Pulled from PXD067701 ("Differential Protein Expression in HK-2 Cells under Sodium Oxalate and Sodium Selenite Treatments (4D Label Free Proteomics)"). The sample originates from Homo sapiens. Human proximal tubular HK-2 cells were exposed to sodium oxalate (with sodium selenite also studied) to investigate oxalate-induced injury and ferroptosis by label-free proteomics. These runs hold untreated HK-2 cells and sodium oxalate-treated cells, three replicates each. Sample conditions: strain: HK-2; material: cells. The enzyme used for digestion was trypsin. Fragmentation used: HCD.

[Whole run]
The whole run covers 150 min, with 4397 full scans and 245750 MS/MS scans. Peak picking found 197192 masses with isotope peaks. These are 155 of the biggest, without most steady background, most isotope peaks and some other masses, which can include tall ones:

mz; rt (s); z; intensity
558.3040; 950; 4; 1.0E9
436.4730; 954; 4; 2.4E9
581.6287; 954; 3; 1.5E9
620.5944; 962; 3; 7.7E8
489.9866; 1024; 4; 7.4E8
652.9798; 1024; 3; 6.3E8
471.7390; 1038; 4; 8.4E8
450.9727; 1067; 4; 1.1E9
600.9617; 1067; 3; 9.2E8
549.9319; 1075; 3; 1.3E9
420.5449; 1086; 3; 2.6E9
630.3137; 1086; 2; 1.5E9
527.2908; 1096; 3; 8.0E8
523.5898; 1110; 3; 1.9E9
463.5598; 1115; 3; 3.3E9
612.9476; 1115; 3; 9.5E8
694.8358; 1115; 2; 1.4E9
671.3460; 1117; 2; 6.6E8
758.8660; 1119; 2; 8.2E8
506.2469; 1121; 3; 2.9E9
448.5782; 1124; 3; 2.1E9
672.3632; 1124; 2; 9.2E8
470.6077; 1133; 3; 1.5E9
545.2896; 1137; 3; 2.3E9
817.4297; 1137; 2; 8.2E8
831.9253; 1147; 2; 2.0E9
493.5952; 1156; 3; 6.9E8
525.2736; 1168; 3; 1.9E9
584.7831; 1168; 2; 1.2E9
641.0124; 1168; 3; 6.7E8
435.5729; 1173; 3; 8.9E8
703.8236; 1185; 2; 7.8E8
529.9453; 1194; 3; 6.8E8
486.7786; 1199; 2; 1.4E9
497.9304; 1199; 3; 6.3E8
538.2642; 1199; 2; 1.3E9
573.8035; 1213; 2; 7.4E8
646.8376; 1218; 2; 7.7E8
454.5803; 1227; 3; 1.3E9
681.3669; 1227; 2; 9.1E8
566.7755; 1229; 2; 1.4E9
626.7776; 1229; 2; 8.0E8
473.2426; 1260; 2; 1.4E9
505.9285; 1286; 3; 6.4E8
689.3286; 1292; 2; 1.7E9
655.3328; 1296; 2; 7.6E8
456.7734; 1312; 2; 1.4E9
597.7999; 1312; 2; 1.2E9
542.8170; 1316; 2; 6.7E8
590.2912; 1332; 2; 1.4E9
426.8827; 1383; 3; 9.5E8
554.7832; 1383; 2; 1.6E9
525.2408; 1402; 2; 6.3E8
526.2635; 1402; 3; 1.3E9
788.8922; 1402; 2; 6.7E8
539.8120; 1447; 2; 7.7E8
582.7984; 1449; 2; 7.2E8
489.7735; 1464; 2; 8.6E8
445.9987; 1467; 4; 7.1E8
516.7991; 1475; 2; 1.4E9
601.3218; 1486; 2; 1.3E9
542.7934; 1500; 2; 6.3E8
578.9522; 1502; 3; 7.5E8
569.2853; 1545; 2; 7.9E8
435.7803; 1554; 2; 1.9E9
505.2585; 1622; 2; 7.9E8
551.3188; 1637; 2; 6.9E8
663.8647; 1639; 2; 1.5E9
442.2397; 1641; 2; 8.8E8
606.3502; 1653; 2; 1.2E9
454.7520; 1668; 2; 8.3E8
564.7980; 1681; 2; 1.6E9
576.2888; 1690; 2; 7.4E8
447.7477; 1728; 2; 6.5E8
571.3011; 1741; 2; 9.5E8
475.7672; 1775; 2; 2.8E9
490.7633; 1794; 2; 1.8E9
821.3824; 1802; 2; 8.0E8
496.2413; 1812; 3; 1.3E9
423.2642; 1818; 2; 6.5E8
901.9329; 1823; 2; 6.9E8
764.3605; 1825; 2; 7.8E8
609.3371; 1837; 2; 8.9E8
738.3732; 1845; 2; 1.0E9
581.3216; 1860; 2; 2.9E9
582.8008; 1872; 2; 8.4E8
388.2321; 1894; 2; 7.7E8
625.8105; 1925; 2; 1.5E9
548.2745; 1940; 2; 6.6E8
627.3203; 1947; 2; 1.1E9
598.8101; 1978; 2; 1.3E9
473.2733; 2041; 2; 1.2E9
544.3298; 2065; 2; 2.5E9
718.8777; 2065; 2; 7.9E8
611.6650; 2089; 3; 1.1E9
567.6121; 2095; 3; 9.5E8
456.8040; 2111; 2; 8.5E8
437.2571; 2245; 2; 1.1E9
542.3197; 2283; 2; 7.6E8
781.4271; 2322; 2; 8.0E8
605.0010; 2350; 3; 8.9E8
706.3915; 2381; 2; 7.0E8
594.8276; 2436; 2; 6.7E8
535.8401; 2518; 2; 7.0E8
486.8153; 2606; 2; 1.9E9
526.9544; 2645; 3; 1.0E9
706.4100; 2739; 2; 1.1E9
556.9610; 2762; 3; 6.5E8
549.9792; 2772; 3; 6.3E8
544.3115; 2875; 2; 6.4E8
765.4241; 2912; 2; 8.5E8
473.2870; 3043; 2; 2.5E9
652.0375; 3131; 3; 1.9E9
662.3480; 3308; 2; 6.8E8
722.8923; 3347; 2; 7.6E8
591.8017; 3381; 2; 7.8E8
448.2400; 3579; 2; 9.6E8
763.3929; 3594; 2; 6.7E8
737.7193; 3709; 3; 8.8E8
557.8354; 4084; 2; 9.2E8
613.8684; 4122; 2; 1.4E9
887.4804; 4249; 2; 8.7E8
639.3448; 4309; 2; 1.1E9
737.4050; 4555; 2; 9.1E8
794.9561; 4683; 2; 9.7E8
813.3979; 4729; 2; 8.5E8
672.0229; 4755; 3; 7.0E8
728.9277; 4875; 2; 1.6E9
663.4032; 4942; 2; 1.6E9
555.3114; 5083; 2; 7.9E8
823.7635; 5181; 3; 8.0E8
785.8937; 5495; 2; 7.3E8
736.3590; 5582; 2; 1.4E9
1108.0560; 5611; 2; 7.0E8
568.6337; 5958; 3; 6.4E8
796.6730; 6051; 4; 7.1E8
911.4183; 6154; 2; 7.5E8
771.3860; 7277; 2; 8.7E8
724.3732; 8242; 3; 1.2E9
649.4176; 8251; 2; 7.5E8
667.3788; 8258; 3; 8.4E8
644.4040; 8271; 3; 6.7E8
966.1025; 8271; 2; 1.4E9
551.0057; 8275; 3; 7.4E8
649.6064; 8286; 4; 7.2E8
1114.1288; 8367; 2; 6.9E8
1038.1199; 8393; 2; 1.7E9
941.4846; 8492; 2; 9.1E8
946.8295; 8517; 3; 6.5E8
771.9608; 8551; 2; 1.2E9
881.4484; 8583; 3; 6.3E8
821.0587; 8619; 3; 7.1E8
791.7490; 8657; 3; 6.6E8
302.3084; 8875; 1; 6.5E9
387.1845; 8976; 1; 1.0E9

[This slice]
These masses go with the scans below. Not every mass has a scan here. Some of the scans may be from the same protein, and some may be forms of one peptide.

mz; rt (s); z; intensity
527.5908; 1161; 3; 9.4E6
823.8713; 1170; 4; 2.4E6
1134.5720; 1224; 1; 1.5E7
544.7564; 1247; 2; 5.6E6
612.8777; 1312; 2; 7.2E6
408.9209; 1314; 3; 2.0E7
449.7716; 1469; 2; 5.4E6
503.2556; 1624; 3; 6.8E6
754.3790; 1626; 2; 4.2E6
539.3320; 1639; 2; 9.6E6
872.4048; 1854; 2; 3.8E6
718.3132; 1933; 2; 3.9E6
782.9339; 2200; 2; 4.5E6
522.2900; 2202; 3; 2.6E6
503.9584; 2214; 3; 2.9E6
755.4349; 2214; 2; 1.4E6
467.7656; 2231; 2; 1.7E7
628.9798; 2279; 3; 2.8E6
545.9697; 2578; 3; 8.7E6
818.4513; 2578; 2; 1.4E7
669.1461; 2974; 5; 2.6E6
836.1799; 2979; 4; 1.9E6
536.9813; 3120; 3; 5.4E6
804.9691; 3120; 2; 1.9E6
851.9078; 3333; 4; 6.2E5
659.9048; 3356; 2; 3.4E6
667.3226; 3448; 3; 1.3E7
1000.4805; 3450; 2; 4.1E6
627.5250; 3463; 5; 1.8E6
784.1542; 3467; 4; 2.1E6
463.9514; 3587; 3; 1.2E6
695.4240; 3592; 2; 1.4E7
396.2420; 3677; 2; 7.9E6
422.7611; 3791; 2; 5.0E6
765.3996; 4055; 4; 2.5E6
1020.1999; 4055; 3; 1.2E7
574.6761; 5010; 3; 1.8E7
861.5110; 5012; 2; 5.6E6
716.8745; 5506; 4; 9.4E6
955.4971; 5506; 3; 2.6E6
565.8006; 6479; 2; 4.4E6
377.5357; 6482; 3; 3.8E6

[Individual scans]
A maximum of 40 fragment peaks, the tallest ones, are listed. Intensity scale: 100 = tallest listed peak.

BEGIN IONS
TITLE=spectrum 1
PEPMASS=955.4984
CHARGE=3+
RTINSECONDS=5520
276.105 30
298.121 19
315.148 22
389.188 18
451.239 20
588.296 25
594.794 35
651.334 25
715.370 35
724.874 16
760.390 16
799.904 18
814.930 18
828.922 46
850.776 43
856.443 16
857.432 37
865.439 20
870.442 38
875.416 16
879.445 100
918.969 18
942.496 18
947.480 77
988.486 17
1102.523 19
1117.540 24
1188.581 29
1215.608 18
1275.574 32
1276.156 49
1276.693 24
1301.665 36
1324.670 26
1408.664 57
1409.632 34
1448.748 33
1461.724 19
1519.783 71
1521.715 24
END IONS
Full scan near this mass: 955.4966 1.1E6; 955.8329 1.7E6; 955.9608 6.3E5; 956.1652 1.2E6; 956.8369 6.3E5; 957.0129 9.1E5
Fragment assignments: 715.37 y7; 1102.52 y10; 1215.61 y11; 850.78 y24^3+; 315.15 b2; 298.12 b2-NH3
Top candidate: WQPPLSHNGVLTGYVLSYHPLDEGGK
Probability: 0.60
Competing matches: none in contention
Source protein: Neural cell adhesion molecule L1 (L1CAM, P32004), if the peptide is right

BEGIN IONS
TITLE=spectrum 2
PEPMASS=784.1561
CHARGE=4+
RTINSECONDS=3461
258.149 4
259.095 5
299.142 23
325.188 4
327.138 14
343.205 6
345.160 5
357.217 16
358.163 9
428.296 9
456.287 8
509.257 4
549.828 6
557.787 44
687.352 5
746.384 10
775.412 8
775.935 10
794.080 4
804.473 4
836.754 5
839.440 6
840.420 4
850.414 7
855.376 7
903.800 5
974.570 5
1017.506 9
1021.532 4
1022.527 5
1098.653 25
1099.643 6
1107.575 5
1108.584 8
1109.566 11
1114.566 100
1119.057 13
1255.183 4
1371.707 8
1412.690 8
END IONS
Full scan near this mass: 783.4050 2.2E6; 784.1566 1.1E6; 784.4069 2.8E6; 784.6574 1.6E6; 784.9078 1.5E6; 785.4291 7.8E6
Fragment assignments: 687.35 y7; 850.41 y8; 1412.69 y13; 839.44 y15^2+; 1119.06 y19^2+; 746.38 y19^3+; 836.75 y22^3+; 327.14 b2; 1017.51 b17^2+; 299.14 a2
Top candidate: YYVTVEAAPYWLHKPQSHLYGPGETAR
Probability: 0.85
Competing matches: none in contention
Source protein: Neural cell adhesion molecule L1 (L1CAM, P32004)

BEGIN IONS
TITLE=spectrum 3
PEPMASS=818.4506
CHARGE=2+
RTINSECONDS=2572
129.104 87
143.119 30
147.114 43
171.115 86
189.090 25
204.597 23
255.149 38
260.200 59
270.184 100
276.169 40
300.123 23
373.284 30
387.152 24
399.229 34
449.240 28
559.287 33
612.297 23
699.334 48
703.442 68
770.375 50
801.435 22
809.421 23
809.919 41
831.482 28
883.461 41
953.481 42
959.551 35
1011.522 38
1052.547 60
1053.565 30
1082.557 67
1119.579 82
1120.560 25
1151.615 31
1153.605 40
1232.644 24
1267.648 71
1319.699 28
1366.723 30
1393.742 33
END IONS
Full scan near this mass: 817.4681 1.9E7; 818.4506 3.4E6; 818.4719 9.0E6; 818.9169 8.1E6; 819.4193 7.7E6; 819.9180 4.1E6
Fragment assignments: 147.11 y1; 449.24 y4; 612.30 y5; 699.33 y6; 770.38 y7; 883.46 y8; 1011.52 y9; 1082.56 y10; 1153.61 y11; 1267.65 y12; 1366.72 y13; 171.12 b2; 270.18 b3; 129.10 y1-H2O; 143.12 a2
Top candidate: AVVVNAAQLASYSQSK
Probability: 0.99
Competing matches: none in contention
Source protein: Mitochondrial 2-oxoglutarate/malate carrier protein (SLC25A11, Q02978)
Further peaks fit a co-eluting peptide: IKELVVTQLGYDTR (2+), giving 276.17 y2; 953.48 y8; 1052.55 y9; 1151.62 y10; 1393.74 y12

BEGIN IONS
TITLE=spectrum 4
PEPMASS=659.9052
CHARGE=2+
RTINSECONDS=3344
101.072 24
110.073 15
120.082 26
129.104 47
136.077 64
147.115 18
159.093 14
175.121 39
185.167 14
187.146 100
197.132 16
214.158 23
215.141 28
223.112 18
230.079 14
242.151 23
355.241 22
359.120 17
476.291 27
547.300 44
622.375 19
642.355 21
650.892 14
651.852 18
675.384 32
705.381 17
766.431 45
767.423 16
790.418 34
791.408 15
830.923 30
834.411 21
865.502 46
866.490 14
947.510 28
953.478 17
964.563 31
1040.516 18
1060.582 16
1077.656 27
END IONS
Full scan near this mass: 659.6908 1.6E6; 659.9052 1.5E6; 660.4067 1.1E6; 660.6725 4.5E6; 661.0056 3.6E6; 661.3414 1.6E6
Fragment assignments: 175.12 y1; 622.38 y6; 766.43 y8; 865.50 y9; 964.56 y10; 1077.66 y11; 242.15 b2; 355.24 b3; 101.07 a1; 214.16 a2; 650.89 parent-H2O^2+
Top candidate: QLLVVGSPGPVPR
Probability: 0.99
Competing matches: none in contention
Source protein: Neural cell adhesion molecule L1 (L1CAM, P32004)

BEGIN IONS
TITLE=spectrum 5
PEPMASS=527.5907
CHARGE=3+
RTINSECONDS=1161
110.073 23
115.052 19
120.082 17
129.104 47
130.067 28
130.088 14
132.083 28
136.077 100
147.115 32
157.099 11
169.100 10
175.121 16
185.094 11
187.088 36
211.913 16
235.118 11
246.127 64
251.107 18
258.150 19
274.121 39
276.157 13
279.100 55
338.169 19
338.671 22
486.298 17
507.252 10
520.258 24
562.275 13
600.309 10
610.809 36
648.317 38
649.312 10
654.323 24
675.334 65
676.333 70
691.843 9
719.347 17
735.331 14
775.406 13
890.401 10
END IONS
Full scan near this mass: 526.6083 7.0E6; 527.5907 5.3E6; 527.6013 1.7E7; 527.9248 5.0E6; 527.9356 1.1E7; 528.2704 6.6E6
Fragment assignments: 147.12 y1; 276.16 y2; 486.30 y4; 562.28 y10^2+; 610.81 y11^2+; 654.32 y12^2+; 274.12 b2; 129.10 y1-H2O; 130.09 y1-NH3; 258.15 y2-H2O; 130.07 y2-NH3^2+; 246.13 a2; 110.07 immonium H
Top candidate: SWSPAEDHNAPIEK
Probability: 0.90
Competing matches: none in contention
Source protein: Neural cell adhesion molecule L1 (L1CAM, P32004)

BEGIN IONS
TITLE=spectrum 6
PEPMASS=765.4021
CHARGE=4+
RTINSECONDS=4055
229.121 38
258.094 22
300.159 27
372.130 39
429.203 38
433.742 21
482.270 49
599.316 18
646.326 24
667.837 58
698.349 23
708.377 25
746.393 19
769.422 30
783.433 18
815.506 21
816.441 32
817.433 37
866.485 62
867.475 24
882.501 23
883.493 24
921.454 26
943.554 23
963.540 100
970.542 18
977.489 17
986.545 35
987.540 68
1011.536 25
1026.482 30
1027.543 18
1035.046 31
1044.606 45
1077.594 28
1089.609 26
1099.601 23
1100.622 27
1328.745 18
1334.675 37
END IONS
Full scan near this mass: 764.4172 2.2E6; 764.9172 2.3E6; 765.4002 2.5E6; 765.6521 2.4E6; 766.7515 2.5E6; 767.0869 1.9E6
Fragment assignments: 769.42 y7; 866.49 y8; 433.74 y8^2+; 963.54 y9; 482.27 y9^2+; 1077.59 y10; 1334.68 y12; 667.84 y12^2+; 783.43 b7; 882.50 b8; 1011.54 b9; 599.32 b11^2+; 698.35 b13-H2O^2+
Top candidate: ETVKPVEVEEGESVVLPC(cam)NPPPSAEPLR
Probability: 0.90
Competing matches: none in contention
Source protein: Neural cell adhesion molecule L1 (L1CAM, P32004)

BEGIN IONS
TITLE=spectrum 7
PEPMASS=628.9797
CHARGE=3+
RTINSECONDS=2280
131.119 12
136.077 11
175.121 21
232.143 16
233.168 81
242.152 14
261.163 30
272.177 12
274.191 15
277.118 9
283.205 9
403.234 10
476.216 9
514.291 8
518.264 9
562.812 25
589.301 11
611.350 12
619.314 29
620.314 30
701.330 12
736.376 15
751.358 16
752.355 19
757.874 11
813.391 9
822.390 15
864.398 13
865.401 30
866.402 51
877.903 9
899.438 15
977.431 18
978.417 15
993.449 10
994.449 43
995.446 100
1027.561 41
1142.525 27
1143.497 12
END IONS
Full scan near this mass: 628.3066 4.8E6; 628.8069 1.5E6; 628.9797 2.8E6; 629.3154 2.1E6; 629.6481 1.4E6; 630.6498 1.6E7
Fragment assignments: 175.12 y1; 232.14 y2; 476.22 y4; 589.30 y5; 736.38 y6; 899.44 y7; 701.33 y12^2+; 757.87 y13^2+; 822.39 y14^2+; 242.15 b2; 813.39 y14-H2O^2+; 877.90 y15-NH3^2+; 136.08 immonium Y
Top candidate: LQELGDSDKYFIEDGR
Probability: 0.99
Competing matches: none in contention
Source protein: Neural cell adhesion molecule L1 (L1CAM, P32004)

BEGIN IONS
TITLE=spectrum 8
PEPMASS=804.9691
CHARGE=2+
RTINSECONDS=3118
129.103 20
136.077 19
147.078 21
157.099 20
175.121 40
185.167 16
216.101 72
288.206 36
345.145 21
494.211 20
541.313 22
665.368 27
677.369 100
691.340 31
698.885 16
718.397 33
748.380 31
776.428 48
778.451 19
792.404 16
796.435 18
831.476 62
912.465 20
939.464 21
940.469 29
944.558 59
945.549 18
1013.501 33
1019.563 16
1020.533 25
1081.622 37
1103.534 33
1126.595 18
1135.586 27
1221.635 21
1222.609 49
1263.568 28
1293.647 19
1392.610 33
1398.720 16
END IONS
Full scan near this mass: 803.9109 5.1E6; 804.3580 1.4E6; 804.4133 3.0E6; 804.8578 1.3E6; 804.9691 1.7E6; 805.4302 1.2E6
Fragment assignments: 175.12 y1; 718.40 y6; 831.48 y7; 944.56 y8; 1081.62 y9; 541.31 y9^2+; 698.89 y12^2+; 665.37 b6; 778.45 b7; 185.17 a2
Top candidate: VLSDLHLLTQSQVR
Probability: 0.90
Competing matches: none in contention
Source protein: Neural cell adhesion molecule L1 (L1CAM, P32004)

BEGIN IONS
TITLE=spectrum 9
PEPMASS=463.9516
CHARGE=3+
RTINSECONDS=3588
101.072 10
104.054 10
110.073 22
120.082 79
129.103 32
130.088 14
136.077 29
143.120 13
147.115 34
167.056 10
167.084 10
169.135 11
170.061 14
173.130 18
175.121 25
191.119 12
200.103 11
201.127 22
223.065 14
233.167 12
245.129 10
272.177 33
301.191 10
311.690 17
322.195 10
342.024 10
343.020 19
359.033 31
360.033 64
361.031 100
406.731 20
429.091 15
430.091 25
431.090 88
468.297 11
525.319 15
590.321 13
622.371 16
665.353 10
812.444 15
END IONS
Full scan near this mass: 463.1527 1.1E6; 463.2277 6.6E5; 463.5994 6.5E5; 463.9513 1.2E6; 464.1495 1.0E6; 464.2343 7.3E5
Fragment assignments: 175.12 y1; 272.18 y2; 468.30 y4; 525.32 y5; 622.37 y6; 311.69 y6^2+; 200.10 b2; 101.07 immonium Q
Top candidate: AQLLVVGSPGPVPR
Probability: 0.90
Competing matches: none in contention
Source protein: Neural cell adhesion molecule L1 (L1CAM, P32004)

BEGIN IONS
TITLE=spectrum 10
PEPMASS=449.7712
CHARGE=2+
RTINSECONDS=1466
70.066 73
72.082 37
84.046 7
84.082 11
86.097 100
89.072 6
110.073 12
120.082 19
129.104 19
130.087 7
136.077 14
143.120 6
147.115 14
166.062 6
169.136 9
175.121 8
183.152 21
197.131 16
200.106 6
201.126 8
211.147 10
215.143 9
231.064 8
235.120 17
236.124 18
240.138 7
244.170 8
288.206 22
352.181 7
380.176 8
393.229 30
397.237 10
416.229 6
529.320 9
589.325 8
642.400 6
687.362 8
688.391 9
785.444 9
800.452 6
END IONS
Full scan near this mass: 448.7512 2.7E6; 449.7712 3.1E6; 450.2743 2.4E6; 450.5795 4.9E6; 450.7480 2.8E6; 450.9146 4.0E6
Fragment assignments: 147.12 y1; 589.33 y5; 688.39 y6; 785.44 y7; 393.23 y7^2+; 211.15 b2; 129.10 y1-H2O; 130.09 y1-NH3; 201.13 y2-NH3; 183.15 a2; 169.14 internal PV-CO; 197.13 internal PV; 70.07 immonium P; 72.08 immonium V; 84.05 immonium E-H2O; 84.08 immonium K-NH3; 86.10 immonium L/I
Top candidate: IPVEELAK
Probability: 0.95
Competing matches: none in contention
Source protein: Neural cell adhesion molecule L1 (L1CAM, P32004)

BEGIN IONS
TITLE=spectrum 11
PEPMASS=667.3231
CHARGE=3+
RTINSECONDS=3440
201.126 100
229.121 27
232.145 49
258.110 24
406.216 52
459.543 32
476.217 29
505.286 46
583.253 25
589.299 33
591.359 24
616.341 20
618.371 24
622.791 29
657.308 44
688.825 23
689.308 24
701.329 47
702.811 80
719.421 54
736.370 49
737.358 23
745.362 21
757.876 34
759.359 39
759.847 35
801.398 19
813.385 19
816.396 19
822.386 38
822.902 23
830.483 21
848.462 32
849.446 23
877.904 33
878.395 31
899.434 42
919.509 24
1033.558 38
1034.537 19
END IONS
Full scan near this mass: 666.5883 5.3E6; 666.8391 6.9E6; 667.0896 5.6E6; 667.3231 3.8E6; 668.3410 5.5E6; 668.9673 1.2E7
Relative to scan 7, this peptide measures about 115.03 Da heavier. The peaks in common include scan 7's y2, y4, y5, y6, y7, y12^2+ and y14^2+.
Fragment assignments: 232.15 y2; 476.22 y4; 589.30 y5; 736.37 y6; 899.43 y7; 701.33 y12^2+; 822.39 y14^2+; 229.12 b2; 813.39 y14-H2O^2+; 877.90 y15-NH3^2+; 201.13 a2
Top candidate: DLQELGDSDKYFIEDGR
Probability: 0.90
Competing matches: none in contention
Source protein: Neural cell adhesion molecule L1 (L1CAM, P32004)
Further peaks fit a co-eluting peptide: KDDSHPVHVDNC(cam)ILNAETLVC(cam)VK (4+), giving 406.22 y3; 505.29 y4; 583.25 b5; 618.37 y5; 719.42 y6; 848.46 y7

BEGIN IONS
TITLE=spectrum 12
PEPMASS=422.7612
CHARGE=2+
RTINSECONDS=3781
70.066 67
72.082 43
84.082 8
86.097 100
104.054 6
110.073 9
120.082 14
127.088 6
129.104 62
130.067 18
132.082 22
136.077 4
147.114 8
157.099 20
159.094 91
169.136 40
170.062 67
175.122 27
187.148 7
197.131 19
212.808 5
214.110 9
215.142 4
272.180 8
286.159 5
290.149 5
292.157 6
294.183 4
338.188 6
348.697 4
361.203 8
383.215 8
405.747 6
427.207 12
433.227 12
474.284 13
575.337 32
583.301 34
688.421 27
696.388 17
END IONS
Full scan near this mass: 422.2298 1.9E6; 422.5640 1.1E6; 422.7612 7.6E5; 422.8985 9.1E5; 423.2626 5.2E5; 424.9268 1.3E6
Fragment assignments: 175.12 y1; 361.20 y2; 474.28 y3; 575.34 y4; 688.42 y5; 157.10 b2; 129.10 a2; 187.15 internal LT-CO; 197.13 internal LT-H2O; 215.14 internal LT; 72.08 immonium V; 86.10 immonium L/I; 159.09 immonium W
Top candidate: GVLTLWR
Probability: 0.98
Competing matches: none in contention
Source protein: Mitochondrial 2-oxoglutarate/malate carrier protein (SLC25A11, Q02978)

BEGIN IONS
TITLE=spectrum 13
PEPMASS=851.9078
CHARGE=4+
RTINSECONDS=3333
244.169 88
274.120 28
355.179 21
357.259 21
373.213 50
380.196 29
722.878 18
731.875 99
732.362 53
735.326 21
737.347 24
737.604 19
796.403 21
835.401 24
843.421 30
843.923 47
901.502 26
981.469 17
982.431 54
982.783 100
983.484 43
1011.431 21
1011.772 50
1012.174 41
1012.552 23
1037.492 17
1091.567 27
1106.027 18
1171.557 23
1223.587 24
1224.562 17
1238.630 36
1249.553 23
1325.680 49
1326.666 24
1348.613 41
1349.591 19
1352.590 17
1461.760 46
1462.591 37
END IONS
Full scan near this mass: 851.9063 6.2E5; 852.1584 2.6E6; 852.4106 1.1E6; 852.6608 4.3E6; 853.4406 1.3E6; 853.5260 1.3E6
Fragment assignments: 373.21 y3; 1352.59 y11; 1106.03 y18^2+; 355.18 b3-H2O
Top candidate: VSWSPAEDHNAPIEKYDIEFEDKEMAPEK
Probability: 0.60
Competing matches: none in contention
Source protein: Neural cell adhesion molecule L1 (L1CAM, P32004), if the peptide is right

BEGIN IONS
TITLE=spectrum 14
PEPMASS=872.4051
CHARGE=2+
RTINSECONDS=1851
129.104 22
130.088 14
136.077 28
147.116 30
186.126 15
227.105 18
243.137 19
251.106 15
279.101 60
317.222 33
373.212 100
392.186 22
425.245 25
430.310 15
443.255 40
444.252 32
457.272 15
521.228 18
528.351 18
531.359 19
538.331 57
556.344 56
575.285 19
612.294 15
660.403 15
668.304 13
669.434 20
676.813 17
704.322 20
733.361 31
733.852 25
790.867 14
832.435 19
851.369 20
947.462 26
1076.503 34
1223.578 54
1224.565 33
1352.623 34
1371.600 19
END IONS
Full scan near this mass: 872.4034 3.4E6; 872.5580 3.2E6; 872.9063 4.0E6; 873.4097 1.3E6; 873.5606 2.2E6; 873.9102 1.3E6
Fragment assignments: 147.12 y1; 373.21 y3; 444.25 y4; 575.29 y5; 832.44 y7; 947.46 y8; 1076.50 y9; 1223.58 y10; 612.29 y10^2+; 1352.62 y11; 676.81 y11^2+; 733.36 y12^2+; 790.87 y13^2+; 279.10 b2; 392.19 b3; 521.23 b4; 668.30 b5; 1371.60 b11; 129.10 y1-H2O; 130.09 y1-NH3; 251.11 a2; 227.11 internal PE; 243.14 internal IE; 136.08 immonium Y
Top candidate: YDIEFEDKEMAPEK
Probability: 0.99
Competing matches: none in contention
Source protein: Neural cell adhesion molecule L1 (L1CAM, P32004)

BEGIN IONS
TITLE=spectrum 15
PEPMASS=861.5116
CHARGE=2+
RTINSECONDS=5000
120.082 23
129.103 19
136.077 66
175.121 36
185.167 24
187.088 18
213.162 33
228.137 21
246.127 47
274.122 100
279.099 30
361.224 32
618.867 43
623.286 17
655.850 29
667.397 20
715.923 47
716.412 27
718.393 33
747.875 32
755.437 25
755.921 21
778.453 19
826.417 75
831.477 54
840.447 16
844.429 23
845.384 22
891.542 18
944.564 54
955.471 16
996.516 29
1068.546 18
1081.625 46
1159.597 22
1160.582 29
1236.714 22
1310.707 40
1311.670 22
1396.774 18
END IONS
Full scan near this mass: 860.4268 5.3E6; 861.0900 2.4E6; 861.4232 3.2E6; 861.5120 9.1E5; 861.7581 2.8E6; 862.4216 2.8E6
Against scan 8, the neutral mass is about 113.09 Da heavier. Shared peaks include scan 8's y1, y6, y7, y8 and y9. Shifted by that mass, divided by the ion's charge: scan 8's b6 to 778.45 (b7 here), b7 to 891.54 (b8 here), y12^2+ to 755.44 (y13^2+ here).
Fragment assignments: 175.12 y1; 718.39 y6; 831.48 y7; 944.56 y8; 1081.63 y9; 1396.77 y12; 755.44 y13^2+; 213.16 b2; 778.45 b7; 891.54 b8; 185.17 a2
Top candidate: LVLSDLHLLTQSQVR
Probability: 0.99
Competing matches: none in contention
Source protein: Neural cell adhesion molecule L1 (L1CAM, P32004)

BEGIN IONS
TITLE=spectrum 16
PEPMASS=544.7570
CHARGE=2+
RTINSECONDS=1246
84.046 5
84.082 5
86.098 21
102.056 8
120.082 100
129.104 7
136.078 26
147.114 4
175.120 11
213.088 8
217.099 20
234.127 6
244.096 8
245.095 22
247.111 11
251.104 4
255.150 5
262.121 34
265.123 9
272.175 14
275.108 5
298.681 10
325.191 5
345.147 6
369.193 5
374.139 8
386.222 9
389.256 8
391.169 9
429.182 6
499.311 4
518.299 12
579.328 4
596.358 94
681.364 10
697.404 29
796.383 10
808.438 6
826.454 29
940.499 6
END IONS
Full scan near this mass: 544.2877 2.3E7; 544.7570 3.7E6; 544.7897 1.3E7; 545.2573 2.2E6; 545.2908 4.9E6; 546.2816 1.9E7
Fragment assignments: 175.12 y1; 389.26 y3; 518.30 y4; 681.36 y5; 796.38 y6; 275.11 b2-H2O; 102.06 a1; 265.12 a2; 84.05 immonium E-H2O; 86.10 immonium L/I; 136.08 immonium Y
Top candidate: EYDYETIR
Probability: 0.90
Competing matches: none in contention
Source protein: Membrane-bound acylglycerophosphatidylinositol O-acyltransferase MBOAT7 (MBOAT7, Q96N66)

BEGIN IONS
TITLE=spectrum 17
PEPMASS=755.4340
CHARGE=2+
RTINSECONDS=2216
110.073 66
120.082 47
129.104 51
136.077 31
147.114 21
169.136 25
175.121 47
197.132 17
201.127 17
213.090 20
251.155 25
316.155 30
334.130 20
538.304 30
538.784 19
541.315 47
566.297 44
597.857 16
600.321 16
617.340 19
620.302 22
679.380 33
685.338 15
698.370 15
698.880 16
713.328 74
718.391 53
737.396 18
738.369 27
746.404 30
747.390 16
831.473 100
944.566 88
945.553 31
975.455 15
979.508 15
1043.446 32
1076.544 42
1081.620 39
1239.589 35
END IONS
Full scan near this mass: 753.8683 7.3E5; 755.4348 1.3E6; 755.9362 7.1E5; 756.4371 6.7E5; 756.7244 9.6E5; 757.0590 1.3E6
Against scan 8, this peptide measures about 99.07 Da lighter. The peaks in common include scan 8's y1, y6, y7, y8, y9, y9^2+ and y12^2+. Shifted by that mass: that scan's b6 to 566.30 (b5 here), b7 to 679.38 (b6 here).
Fragment assignments: 175.12 y1; 617.34 y5; 718.39 y6; 831.47 y7; 944.57 y8; 1081.62 y9; 541.32 y9^2+; 597.86 y10^2+; 698.88 y12^2+; 201.13 b2; 316.16 b3; 566.30 b5; 679.38 b6; 600.32 y5-NH3; 538.30 a5; 251.16 internal LH; 110.07 immonium H
Top candidate: LSDLHLLTQSQVR
Probability: 0.99
Competing matches: none in contention
Source protein: Neural cell adhesion molecule L1 (L1CAM, P32004)

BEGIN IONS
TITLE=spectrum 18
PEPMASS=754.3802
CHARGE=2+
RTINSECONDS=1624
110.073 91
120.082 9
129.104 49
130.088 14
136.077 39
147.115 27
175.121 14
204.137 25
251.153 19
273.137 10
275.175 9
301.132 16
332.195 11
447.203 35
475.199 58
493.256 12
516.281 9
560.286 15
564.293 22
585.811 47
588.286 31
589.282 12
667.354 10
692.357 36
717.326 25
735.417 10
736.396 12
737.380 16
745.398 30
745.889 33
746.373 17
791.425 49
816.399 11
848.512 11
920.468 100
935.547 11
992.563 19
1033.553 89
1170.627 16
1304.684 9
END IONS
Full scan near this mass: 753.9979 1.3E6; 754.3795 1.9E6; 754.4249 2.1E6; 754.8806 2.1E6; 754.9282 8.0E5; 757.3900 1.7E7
Fragment assignments: 175.12 y1; 493.26 y4; 564.29 y5; 692.36 y6; 791.43 y7; 920.47 y8; 1033.55 y9; 585.81 y10^2+; 475.20 b4; 588.29 b5; 717.33 b6; 816.40 b7; 447.20 a4; 560.29 a5; 251.15 internal HL; 273.14 internal YH-CO; 301.13 internal YH; 110.07 immonium H; 120.08 immonium F; 136.08 immonium Y
Top candidate: SSYHLEVQAFNGR
Probability: 0.99
Competing matches: none in contention
Source protein: Neural cell adhesion molecule L1 (L1CAM, P32004)

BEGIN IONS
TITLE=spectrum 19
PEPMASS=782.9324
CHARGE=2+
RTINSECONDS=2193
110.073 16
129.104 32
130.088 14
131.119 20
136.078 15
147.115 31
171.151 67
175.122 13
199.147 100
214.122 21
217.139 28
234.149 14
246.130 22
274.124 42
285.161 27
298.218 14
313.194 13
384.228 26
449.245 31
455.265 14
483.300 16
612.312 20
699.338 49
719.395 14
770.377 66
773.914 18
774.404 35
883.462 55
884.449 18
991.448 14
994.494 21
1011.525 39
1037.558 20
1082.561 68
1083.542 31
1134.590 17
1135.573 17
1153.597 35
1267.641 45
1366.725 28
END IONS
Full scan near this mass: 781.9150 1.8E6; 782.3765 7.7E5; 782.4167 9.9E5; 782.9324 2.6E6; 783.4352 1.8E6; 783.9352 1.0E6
Compared with scan 3, the neutral mass is about 71.04 Da lighter. Recurring here: scan 3's y6, y7, y8, y9, y10, y11, y12 and y13. Shifted by that mass: scan 3's b3 to 199.15 (b2 here).
Fragment assignments: 147.12 y1; 234.15 y2; 449.25 y4; 612.31 y5; 699.34 y6; 770.38 y7; 883.46 y8; 1011.53 y9; 1082.56 y10; 1153.60 y11; 1267.64 y12; 1366.73 y13; 199.15 b2; 298.22 b3; 483.30 b5; 129.10 y1-H2O; 130.09 y1-NH3; 994.49 y9-NH3; 171.15 a2; 214.12 internal VN; 285.16 internal VNA; 384.23 internal VVNA; 136.08 immonium Y
Top candidate: VVVNAAQLASYSQSK
Probability: 0.99
Competing matches: none in contention
Source protein: Mitochondrial 2-oxoglutarate/malate carrier protein (SLC25A11, Q02978)

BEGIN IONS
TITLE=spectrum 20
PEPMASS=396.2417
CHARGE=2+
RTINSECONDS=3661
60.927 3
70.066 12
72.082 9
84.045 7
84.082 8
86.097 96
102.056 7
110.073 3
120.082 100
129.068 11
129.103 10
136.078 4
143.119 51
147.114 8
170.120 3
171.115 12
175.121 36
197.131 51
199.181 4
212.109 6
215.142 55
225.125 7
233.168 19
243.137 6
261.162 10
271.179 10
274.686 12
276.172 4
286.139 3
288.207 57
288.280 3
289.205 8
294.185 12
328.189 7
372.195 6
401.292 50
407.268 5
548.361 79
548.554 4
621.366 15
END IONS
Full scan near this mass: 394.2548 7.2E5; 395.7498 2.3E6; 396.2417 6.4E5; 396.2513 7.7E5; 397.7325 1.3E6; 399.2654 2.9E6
Fragment assignments: 147.11 y1; 294.19 y2; 407.27 y3; 621.37 y5; 171.12 b2; 286.14 b3; 129.10 y1-H2O; 276.17 y2-H2O; 143.12 a2; 328.19 internal LDV; 72.08 immonium V; 84.08 immonium K-NH3; 86.10 immonium L/I; 120.08 immonium F
Top candidate: GLDVLFK
Probability: 0.70
Competing matches: none in contention
Source protein: Mitochondrial 2-oxoglutarate/malate carrier protein (SLC25A11, Q02978), if the peptide is right

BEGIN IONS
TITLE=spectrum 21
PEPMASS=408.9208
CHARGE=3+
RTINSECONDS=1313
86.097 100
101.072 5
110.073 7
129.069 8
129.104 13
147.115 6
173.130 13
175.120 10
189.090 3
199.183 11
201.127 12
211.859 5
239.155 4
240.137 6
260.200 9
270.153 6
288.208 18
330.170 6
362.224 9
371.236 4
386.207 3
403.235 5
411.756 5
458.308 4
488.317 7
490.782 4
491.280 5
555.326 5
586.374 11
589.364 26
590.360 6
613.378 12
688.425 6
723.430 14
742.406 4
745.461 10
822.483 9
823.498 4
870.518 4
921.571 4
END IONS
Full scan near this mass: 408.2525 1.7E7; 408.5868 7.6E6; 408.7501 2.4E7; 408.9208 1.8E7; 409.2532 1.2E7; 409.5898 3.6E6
Fragment assignments: 175.12 y1; 288.21 y2; 403.24 y3; 613.38 y5; 742.41 y6; 870.52 y7; 411.76 b7^2+; 386.21 y3-NH3; 490.78 y8-H2O^2+; 491.28 y8-NH3^2+; 199.18 a2; 86.10 immonium L/I; 101.07 immonium Q
Top candidate: IIQKEPIDLR
Probability: 0.99
Competing matches: none in contention
Source protein: Neural cell adhesion molecule L1 (L1CAM, P32004)

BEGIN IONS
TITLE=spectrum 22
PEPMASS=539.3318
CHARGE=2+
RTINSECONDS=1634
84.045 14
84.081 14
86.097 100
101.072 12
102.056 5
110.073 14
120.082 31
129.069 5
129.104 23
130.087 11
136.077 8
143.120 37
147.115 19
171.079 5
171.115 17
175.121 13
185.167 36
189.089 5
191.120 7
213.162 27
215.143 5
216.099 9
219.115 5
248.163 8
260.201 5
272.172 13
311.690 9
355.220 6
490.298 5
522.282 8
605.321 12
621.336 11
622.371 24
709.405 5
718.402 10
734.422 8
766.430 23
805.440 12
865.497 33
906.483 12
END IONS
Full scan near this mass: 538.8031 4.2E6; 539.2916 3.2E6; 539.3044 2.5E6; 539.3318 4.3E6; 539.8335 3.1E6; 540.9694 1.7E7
Compared with scan 4, this peptide measures about 241.15 Da lighter. The peaks in common include scan 4's y1, y6, y8 and y9.
Fragment assignments: 175.12 y1; 272.17 y2; 622.37 y6; 311.69 y6^2+; 709.41 y7; 766.43 y8; 865.50 y9; 213.16 b2; 185.17 a2; 86.10 immonium L/I
Top candidate: LVVGSPGPVPR
Probability: 0.99
Competing matches: none in contention
Source protein: Neural cell adhesion molecule L1 (L1CAM, P32004)

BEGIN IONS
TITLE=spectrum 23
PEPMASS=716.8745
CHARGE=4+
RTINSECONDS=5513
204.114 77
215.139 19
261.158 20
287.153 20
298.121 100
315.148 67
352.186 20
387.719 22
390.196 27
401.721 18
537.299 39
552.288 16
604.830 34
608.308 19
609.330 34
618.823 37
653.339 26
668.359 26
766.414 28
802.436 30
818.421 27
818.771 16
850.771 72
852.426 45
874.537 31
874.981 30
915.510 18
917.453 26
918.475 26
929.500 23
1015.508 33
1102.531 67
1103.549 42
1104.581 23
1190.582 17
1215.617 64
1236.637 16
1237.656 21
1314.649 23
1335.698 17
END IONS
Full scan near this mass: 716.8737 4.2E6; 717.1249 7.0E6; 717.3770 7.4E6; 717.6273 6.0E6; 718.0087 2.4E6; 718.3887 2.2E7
Fragment assignments: 261.16 y3; 390.20 y4; 852.43 y8; 1015.51 y9; 1102.53 y10; 1215.62 y11; 608.31 y11^2+; 1314.65 y12; 818.42 y23^3+; 850.77 y24^3+; 315.15 b2; 298.12 b2-NH3; 287.15 a2; 215.14 internal LT
Top candidate: WQPPLSHNGVLTGYVLSYHPLDEGGK
Probability: 0.90
Competing matches: none in contention
Source protein: Neural cell adhesion molecule L1 (L1CAM, P32004)

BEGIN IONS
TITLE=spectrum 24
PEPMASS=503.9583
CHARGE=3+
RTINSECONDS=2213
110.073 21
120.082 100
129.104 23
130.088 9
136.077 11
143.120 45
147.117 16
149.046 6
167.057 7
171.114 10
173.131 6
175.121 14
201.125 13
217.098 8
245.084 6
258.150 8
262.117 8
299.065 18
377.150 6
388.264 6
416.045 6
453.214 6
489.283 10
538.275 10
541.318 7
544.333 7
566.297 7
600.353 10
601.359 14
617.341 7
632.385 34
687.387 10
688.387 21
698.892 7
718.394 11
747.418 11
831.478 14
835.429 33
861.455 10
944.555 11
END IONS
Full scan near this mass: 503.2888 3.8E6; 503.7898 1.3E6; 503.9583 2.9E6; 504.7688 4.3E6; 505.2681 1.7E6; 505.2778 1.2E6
Same neutral mass as scan 17, in a different charge state and at about the same time. Recurring here: scan 17's b5, y1, y5, y6, y7, y8, y9^2+ and y12^2+.
Fragment assignments: 175.12 y1; 489.28 y4; 617.34 y5; 718.39 y6; 831.48 y7; 944.56 y8; 541.32 y9^2+; 698.89 y12^2+; 201.13 b2; 566.30 b5; 173.13 a2; 453.21 internal SDLH; 110.07 immonium H
Top candidate: LSDLHLLTQSQVR
Probability: 0.99
Competing matches: none in contention
Source protein: Neural cell adhesion molecule L1 (L1CAM, P32004)

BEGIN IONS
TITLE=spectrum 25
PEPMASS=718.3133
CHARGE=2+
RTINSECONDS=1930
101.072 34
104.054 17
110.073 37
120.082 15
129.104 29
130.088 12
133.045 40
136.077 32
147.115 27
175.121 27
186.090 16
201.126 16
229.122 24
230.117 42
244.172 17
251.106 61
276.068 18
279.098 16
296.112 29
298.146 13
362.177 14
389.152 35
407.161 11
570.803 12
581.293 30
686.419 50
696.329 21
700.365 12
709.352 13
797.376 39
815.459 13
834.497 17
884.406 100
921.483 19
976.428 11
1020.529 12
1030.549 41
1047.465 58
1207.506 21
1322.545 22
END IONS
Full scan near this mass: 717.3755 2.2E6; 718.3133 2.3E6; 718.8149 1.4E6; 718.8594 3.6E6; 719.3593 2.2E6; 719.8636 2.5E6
Fragment assignments: 175.12 y1; 581.29 y4; 696.33 y5; 797.38 y6; 884.41 y7; 1047.47 y8; 1207.51 y9; 1322.55 y10; 229.12 b2; 389.15 b3; 201.13 a2; 120.08 immonium F; 133.05 immonium C(cam); 136.08 immonium Y
Top candidate: IDC(cam)YSTDFC(cam)VR
Probability: 0.99
Competing matches: none in contention
Source protein: Membrane-bound acylglycerophosphatidylinositol O-acyltransferase MBOAT7 (MBOAT7, Q96N66)

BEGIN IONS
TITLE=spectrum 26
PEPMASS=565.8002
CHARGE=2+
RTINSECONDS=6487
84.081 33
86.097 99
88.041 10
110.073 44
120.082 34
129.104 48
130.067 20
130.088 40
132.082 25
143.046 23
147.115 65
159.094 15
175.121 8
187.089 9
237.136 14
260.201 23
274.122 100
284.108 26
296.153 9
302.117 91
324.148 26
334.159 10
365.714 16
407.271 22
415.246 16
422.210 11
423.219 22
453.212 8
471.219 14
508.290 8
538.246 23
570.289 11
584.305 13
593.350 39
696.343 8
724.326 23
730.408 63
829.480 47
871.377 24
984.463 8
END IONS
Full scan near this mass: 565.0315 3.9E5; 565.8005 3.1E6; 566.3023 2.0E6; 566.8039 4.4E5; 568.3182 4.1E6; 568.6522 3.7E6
Fragment assignments: 147.12 y1; 260.20 y2; 407.27 y3; 593.35 y4; 730.41 y5; 365.71 y5^2+; 829.48 y6; 415.25 y6^2+; 508.29 y7^2+; 302.12 b2; 538.25 b4; 724.33 b5; 984.46 b7; 129.10 y1-H2O; 130.09 y1-NH3; 284.11 b2-H2O; 88.04 a1; 274.12 a2; 237.14 internal VH; 296.15 internal HW-CO; 324.15 internal HW; 334.16 internal WF; 423.22 internal WVH; 471.22 internal HWF; 570.29 internal VHWF; 584.31 internal HWFL; 84.08 immonium K-NH3; 86.10 immonium L/I; 110.07 immonium H; 120.08 immonium F; 159.09 immonium W
Top candidate: DWVHWFLK
Probability: 0.99
Competing matches: none in contention
Source protein: Membrane-bound acylglycerophosphatidylinositol O-acyltransferase MBOAT7 (MBOAT7, Q96N66)

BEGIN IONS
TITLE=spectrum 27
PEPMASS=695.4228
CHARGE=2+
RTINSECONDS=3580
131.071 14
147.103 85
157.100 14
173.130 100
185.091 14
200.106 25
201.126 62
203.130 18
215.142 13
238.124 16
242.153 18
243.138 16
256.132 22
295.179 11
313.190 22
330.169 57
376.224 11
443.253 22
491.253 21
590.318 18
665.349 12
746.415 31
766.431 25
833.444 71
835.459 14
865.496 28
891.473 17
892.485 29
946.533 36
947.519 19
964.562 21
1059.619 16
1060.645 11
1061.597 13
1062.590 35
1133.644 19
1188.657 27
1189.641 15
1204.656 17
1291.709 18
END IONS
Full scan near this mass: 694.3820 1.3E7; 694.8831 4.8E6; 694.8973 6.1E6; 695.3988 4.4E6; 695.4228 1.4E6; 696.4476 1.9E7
Against scan 4, this peptide measures about 71.04 Da heavier. Shared peaks include that scan's y8, y9 and y10. Shifted by that mass: that scan's b2 to 313.19 (b3 here).
Fragment assignments: 766.43 y8; 865.50 y9; 964.56 y10; 200.11 b2; 313.19 b3; 295.18 b3-H2O
Top candidate: AQLLVVGSPGPVPR
Probability: 0.90
Competing matches: none in contention
Source protein: Neural cell adhesion molecule L1 (L1CAM, P32004)

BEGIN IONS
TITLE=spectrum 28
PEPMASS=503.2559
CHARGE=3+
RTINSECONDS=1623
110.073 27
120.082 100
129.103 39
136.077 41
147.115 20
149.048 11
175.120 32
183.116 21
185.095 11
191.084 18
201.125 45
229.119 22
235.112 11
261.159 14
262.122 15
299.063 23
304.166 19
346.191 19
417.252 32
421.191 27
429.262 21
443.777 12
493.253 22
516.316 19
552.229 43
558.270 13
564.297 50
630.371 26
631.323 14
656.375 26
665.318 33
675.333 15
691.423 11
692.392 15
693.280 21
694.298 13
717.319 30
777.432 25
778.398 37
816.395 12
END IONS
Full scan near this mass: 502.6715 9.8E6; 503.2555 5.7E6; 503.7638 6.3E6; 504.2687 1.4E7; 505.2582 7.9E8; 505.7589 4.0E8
Same neutral mass as scan 18, in a different charge state and at about the same time. Shared peaks include that scan's b6, b7, y1, y4 and y5.
Fragment assignments: 175.12 y1; 346.19 y3; 493.25 y4; 564.30 y5; 717.32 b6; 816.40 b7; 675.33 y6-NH3; 110.07 immonium H; 120.08 immonium F; 136.08 immonium Y
Top candidate: SSYHLEVQAFNGR
Probability: 0.85
Competing matches: none in contention
Source protein: Neural cell adhesion molecule L1 (L1CAM, P32004)

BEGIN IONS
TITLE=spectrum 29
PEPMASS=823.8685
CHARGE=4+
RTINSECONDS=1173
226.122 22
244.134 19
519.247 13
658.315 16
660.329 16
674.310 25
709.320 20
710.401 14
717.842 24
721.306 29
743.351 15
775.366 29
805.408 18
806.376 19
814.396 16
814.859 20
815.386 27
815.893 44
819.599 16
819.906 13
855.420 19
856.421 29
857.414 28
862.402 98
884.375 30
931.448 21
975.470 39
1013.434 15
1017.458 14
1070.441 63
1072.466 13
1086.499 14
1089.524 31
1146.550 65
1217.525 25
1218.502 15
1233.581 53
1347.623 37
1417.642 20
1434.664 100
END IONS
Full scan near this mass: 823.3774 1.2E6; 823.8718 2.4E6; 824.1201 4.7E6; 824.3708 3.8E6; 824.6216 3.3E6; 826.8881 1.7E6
Fragment assignments: 519.25 y4; 721.31 y6; 884.38 y7; 1070.44 y9; 1217.53 y10; 244.13 b2; 226.12 b2-H2O; 857.41 b15-NH3^2+; 819.60 parent-NH3^4+
Top candidate: DKEDTQVDSEARPMKDETFGEYSDNEEK
Probability: 0.60
Competing matches: none in contention
Source protein: a variant or close relative of Neural cell adhesion molecule L1 (L1CAM, P32004), if the peptide is right

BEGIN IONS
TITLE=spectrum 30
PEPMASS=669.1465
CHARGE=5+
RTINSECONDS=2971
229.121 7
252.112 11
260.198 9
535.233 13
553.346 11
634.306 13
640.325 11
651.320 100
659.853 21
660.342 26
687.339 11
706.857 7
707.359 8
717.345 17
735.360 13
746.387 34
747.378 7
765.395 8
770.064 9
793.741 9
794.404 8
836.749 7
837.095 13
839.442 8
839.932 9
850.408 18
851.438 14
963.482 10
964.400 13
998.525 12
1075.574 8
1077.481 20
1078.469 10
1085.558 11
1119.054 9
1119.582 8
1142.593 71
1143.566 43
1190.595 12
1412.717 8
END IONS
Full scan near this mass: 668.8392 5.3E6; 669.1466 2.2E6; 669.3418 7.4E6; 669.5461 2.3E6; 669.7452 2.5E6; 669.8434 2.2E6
Relative to scan 2, the neutral mass is about 208.10 Da heavier. Recurring here: that scan's y7, y8, y13, y15^2+, y19^2+, y19^3+ and y22^3+. Shifted by that mass: scan 2's b2 to 535.23 (b4 here).
Fragment assignments: 687.34 y7; 850.41 y8; 963.48 y9; 1412.72 y13; 706.86 y13^2+; 839.44 y15^2+; 1119.05 y19^2+; 746.39 y19^3+; 770.06 y20^3+; 836.75 y22^3+; 535.23 b4; 634.31 b5; 735.36 b6; 793.74 b20^3+; 717.35 b6-H2O; 707.36 a6
Top candidate: HAYYVTVEAAPYWLHKPQSHLYGPGETAR
Probability: 0.90
Competing matches: none in contention
Source protein: Neural cell adhesion molecule L1 (L1CAM, P32004)

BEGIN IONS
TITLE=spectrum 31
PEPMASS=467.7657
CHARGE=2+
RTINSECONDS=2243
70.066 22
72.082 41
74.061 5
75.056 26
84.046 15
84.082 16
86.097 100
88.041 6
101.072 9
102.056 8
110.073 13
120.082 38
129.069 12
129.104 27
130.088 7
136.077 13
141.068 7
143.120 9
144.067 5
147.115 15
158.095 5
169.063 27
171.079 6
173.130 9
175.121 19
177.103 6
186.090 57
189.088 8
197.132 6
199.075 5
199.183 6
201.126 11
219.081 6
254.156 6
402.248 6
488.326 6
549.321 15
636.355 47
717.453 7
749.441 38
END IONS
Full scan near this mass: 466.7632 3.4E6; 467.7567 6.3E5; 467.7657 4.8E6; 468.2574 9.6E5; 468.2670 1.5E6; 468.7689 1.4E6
Fragment assignments: 175.12 y1; 402.25 y3; 549.32 y4; 636.36 y5; 749.44 y6; 186.09 b2; 169.06 b2-NH3; 158.10 a2; 173.13 internal LS-CO; 201.13 internal LS; 84.05 immonium Q-NH3; 86.10 immonium L/I; 101.07 immonium Q; 120.08 immonium F
Top candidate: GQLSFNLR
Probability: 0.99
Competing matches: none in contention
Source protein: Neural cell adhesion molecule L1 (L1CAM, P32004)

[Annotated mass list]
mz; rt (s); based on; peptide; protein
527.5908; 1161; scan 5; SWSPAEDHNAPIEK; L1CAM
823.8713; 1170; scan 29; DKEDTQVDSEARPMKDETFGEYSDNEEK (uncertain); a variant or close relative of L1CAM, if the peptide is right
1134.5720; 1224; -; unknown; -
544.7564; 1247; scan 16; EYDYETIR; MBOAT7
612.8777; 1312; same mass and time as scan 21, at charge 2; IIQKEPIDLR; L1CAM
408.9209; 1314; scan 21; IIQKEPIDLR; L1CAM
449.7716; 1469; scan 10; IPVEELAK; L1CAM
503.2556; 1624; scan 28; SSYHLEVQAFNGR; L1CAM
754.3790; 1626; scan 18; SSYHLEVQAFNGR; L1CAM
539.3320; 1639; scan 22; LVVGSPGPVPR; L1CAM
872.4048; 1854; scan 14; YDIEFEDKEMAPEK; L1CAM
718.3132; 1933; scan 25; IDC(cam)YSTDFC(cam)VR; MBOAT7
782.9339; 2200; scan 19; VVVNAAQLASYSQSK; SLC25A11
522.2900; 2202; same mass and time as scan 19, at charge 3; VVVNAAQLASYSQSK; SLC25A11
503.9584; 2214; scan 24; LSDLHLLTQSQVR; L1CAM
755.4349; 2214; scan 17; LSDLHLLTQSQVR; L1CAM
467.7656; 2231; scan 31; GQLSFNLR; L1CAM
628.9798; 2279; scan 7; LQELGDSDKYFIEDGR; L1CAM
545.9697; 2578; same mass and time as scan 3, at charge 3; AVVVNAAQLASYSQSK; SLC25A11
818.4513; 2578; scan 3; AVVVNAAQLASYSQSK; SLC25A11
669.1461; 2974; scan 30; HAYYVTVEAAPYWLHKPQSHLYGPGETAR; L1CAM
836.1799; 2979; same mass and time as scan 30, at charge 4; HAYYVTVEAAPYWLHKPQSHLYGPGETAR; L1CAM
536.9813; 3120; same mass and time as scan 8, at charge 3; VLSDLHLLTQSQVR; L1CAM
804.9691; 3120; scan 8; VLSDLHLLTQSQVR; L1CAM
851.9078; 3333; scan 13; VSWSPAEDHNAPIEKYDIEFEDKEMAPEK (uncertain); L1CAM, if the peptide is right
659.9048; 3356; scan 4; QLLVVGSPGPVPR; L1CAM
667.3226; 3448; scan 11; DLQELGDSDKYFIEDGR; L1CAM
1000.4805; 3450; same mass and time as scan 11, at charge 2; DLQELGDSDKYFIEDGR; L1CAM
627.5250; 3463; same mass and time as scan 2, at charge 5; YYVTVEAAPYWLHKPQSHLYGPGETAR; L1CAM
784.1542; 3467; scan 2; YYVTVEAAPYWLHKPQSHLYGPGETAR; L1CAM
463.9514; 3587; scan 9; AQLLVVGSPGPVPR; L1CAM
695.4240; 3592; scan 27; AQLLVVGSPGPVPR; L1CAM
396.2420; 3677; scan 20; GLDVLFK (uncertain); SLC25A11, if the peptide is right
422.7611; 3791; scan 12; GVLTLWR; SLC25A11
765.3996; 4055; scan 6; ETVKPVEVEEGESVVLPC(cam)NPPPSAEPLR; L1CAM
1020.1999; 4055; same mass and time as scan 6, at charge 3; ETVKPVEVEEGESVVLPC(cam)NPPPSAEPLR; L1CAM
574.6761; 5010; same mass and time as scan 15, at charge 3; LVLSDLHLLTQSQVR; L1CAM
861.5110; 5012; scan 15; LVLSDLHLLTQSQVR; L1CAM
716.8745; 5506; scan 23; WQPPLSHNGVLTGYVLSYHPLDEGGK; L1CAM
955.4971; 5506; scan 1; WQPPLSHNGVLTGYVLSYHPLDEGGK (uncertain); L1CAM, if the peptide is right
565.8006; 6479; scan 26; DWVHWFLK; MBOAT7
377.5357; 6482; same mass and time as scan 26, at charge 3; DWVHWFLK; MBOAT7

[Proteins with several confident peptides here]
- Scans 2, 4, 5, 6, 7, 8, 9, 10, 11, 14, 15, 17, 18, 21, 22, 23, 24, 27, 28, 30 and 31: 18 peptides of Neural cell adhesion molecule L1 (L1CAM, P32004). These scans cover residues 141-168, 219-228, 323-351, 371-378, 559-575, 604-632, 634-661, 889-901 and 938-971 of its 1257 residues. Scans 1, 13 and 29 may belong here too.
- Scans 3, 12 and 19: 3 peptides of Mitochondrial 2-oxoglutarate/malate carrier protein (SLC25A11, Q02978). These scans cover residues 176-182 and 191-206 of its 314 residues. Scan 20 may belong here too.
- Scans 16, 25 and 26: 3 peptides of Membrane-bound acylglycerophosphatidylinositol O-acyltransferase MBOAT7 (MBOAT7, Q96N66). These scans cover residues 293-300, 302-312 and 396-403 of its 472 residues.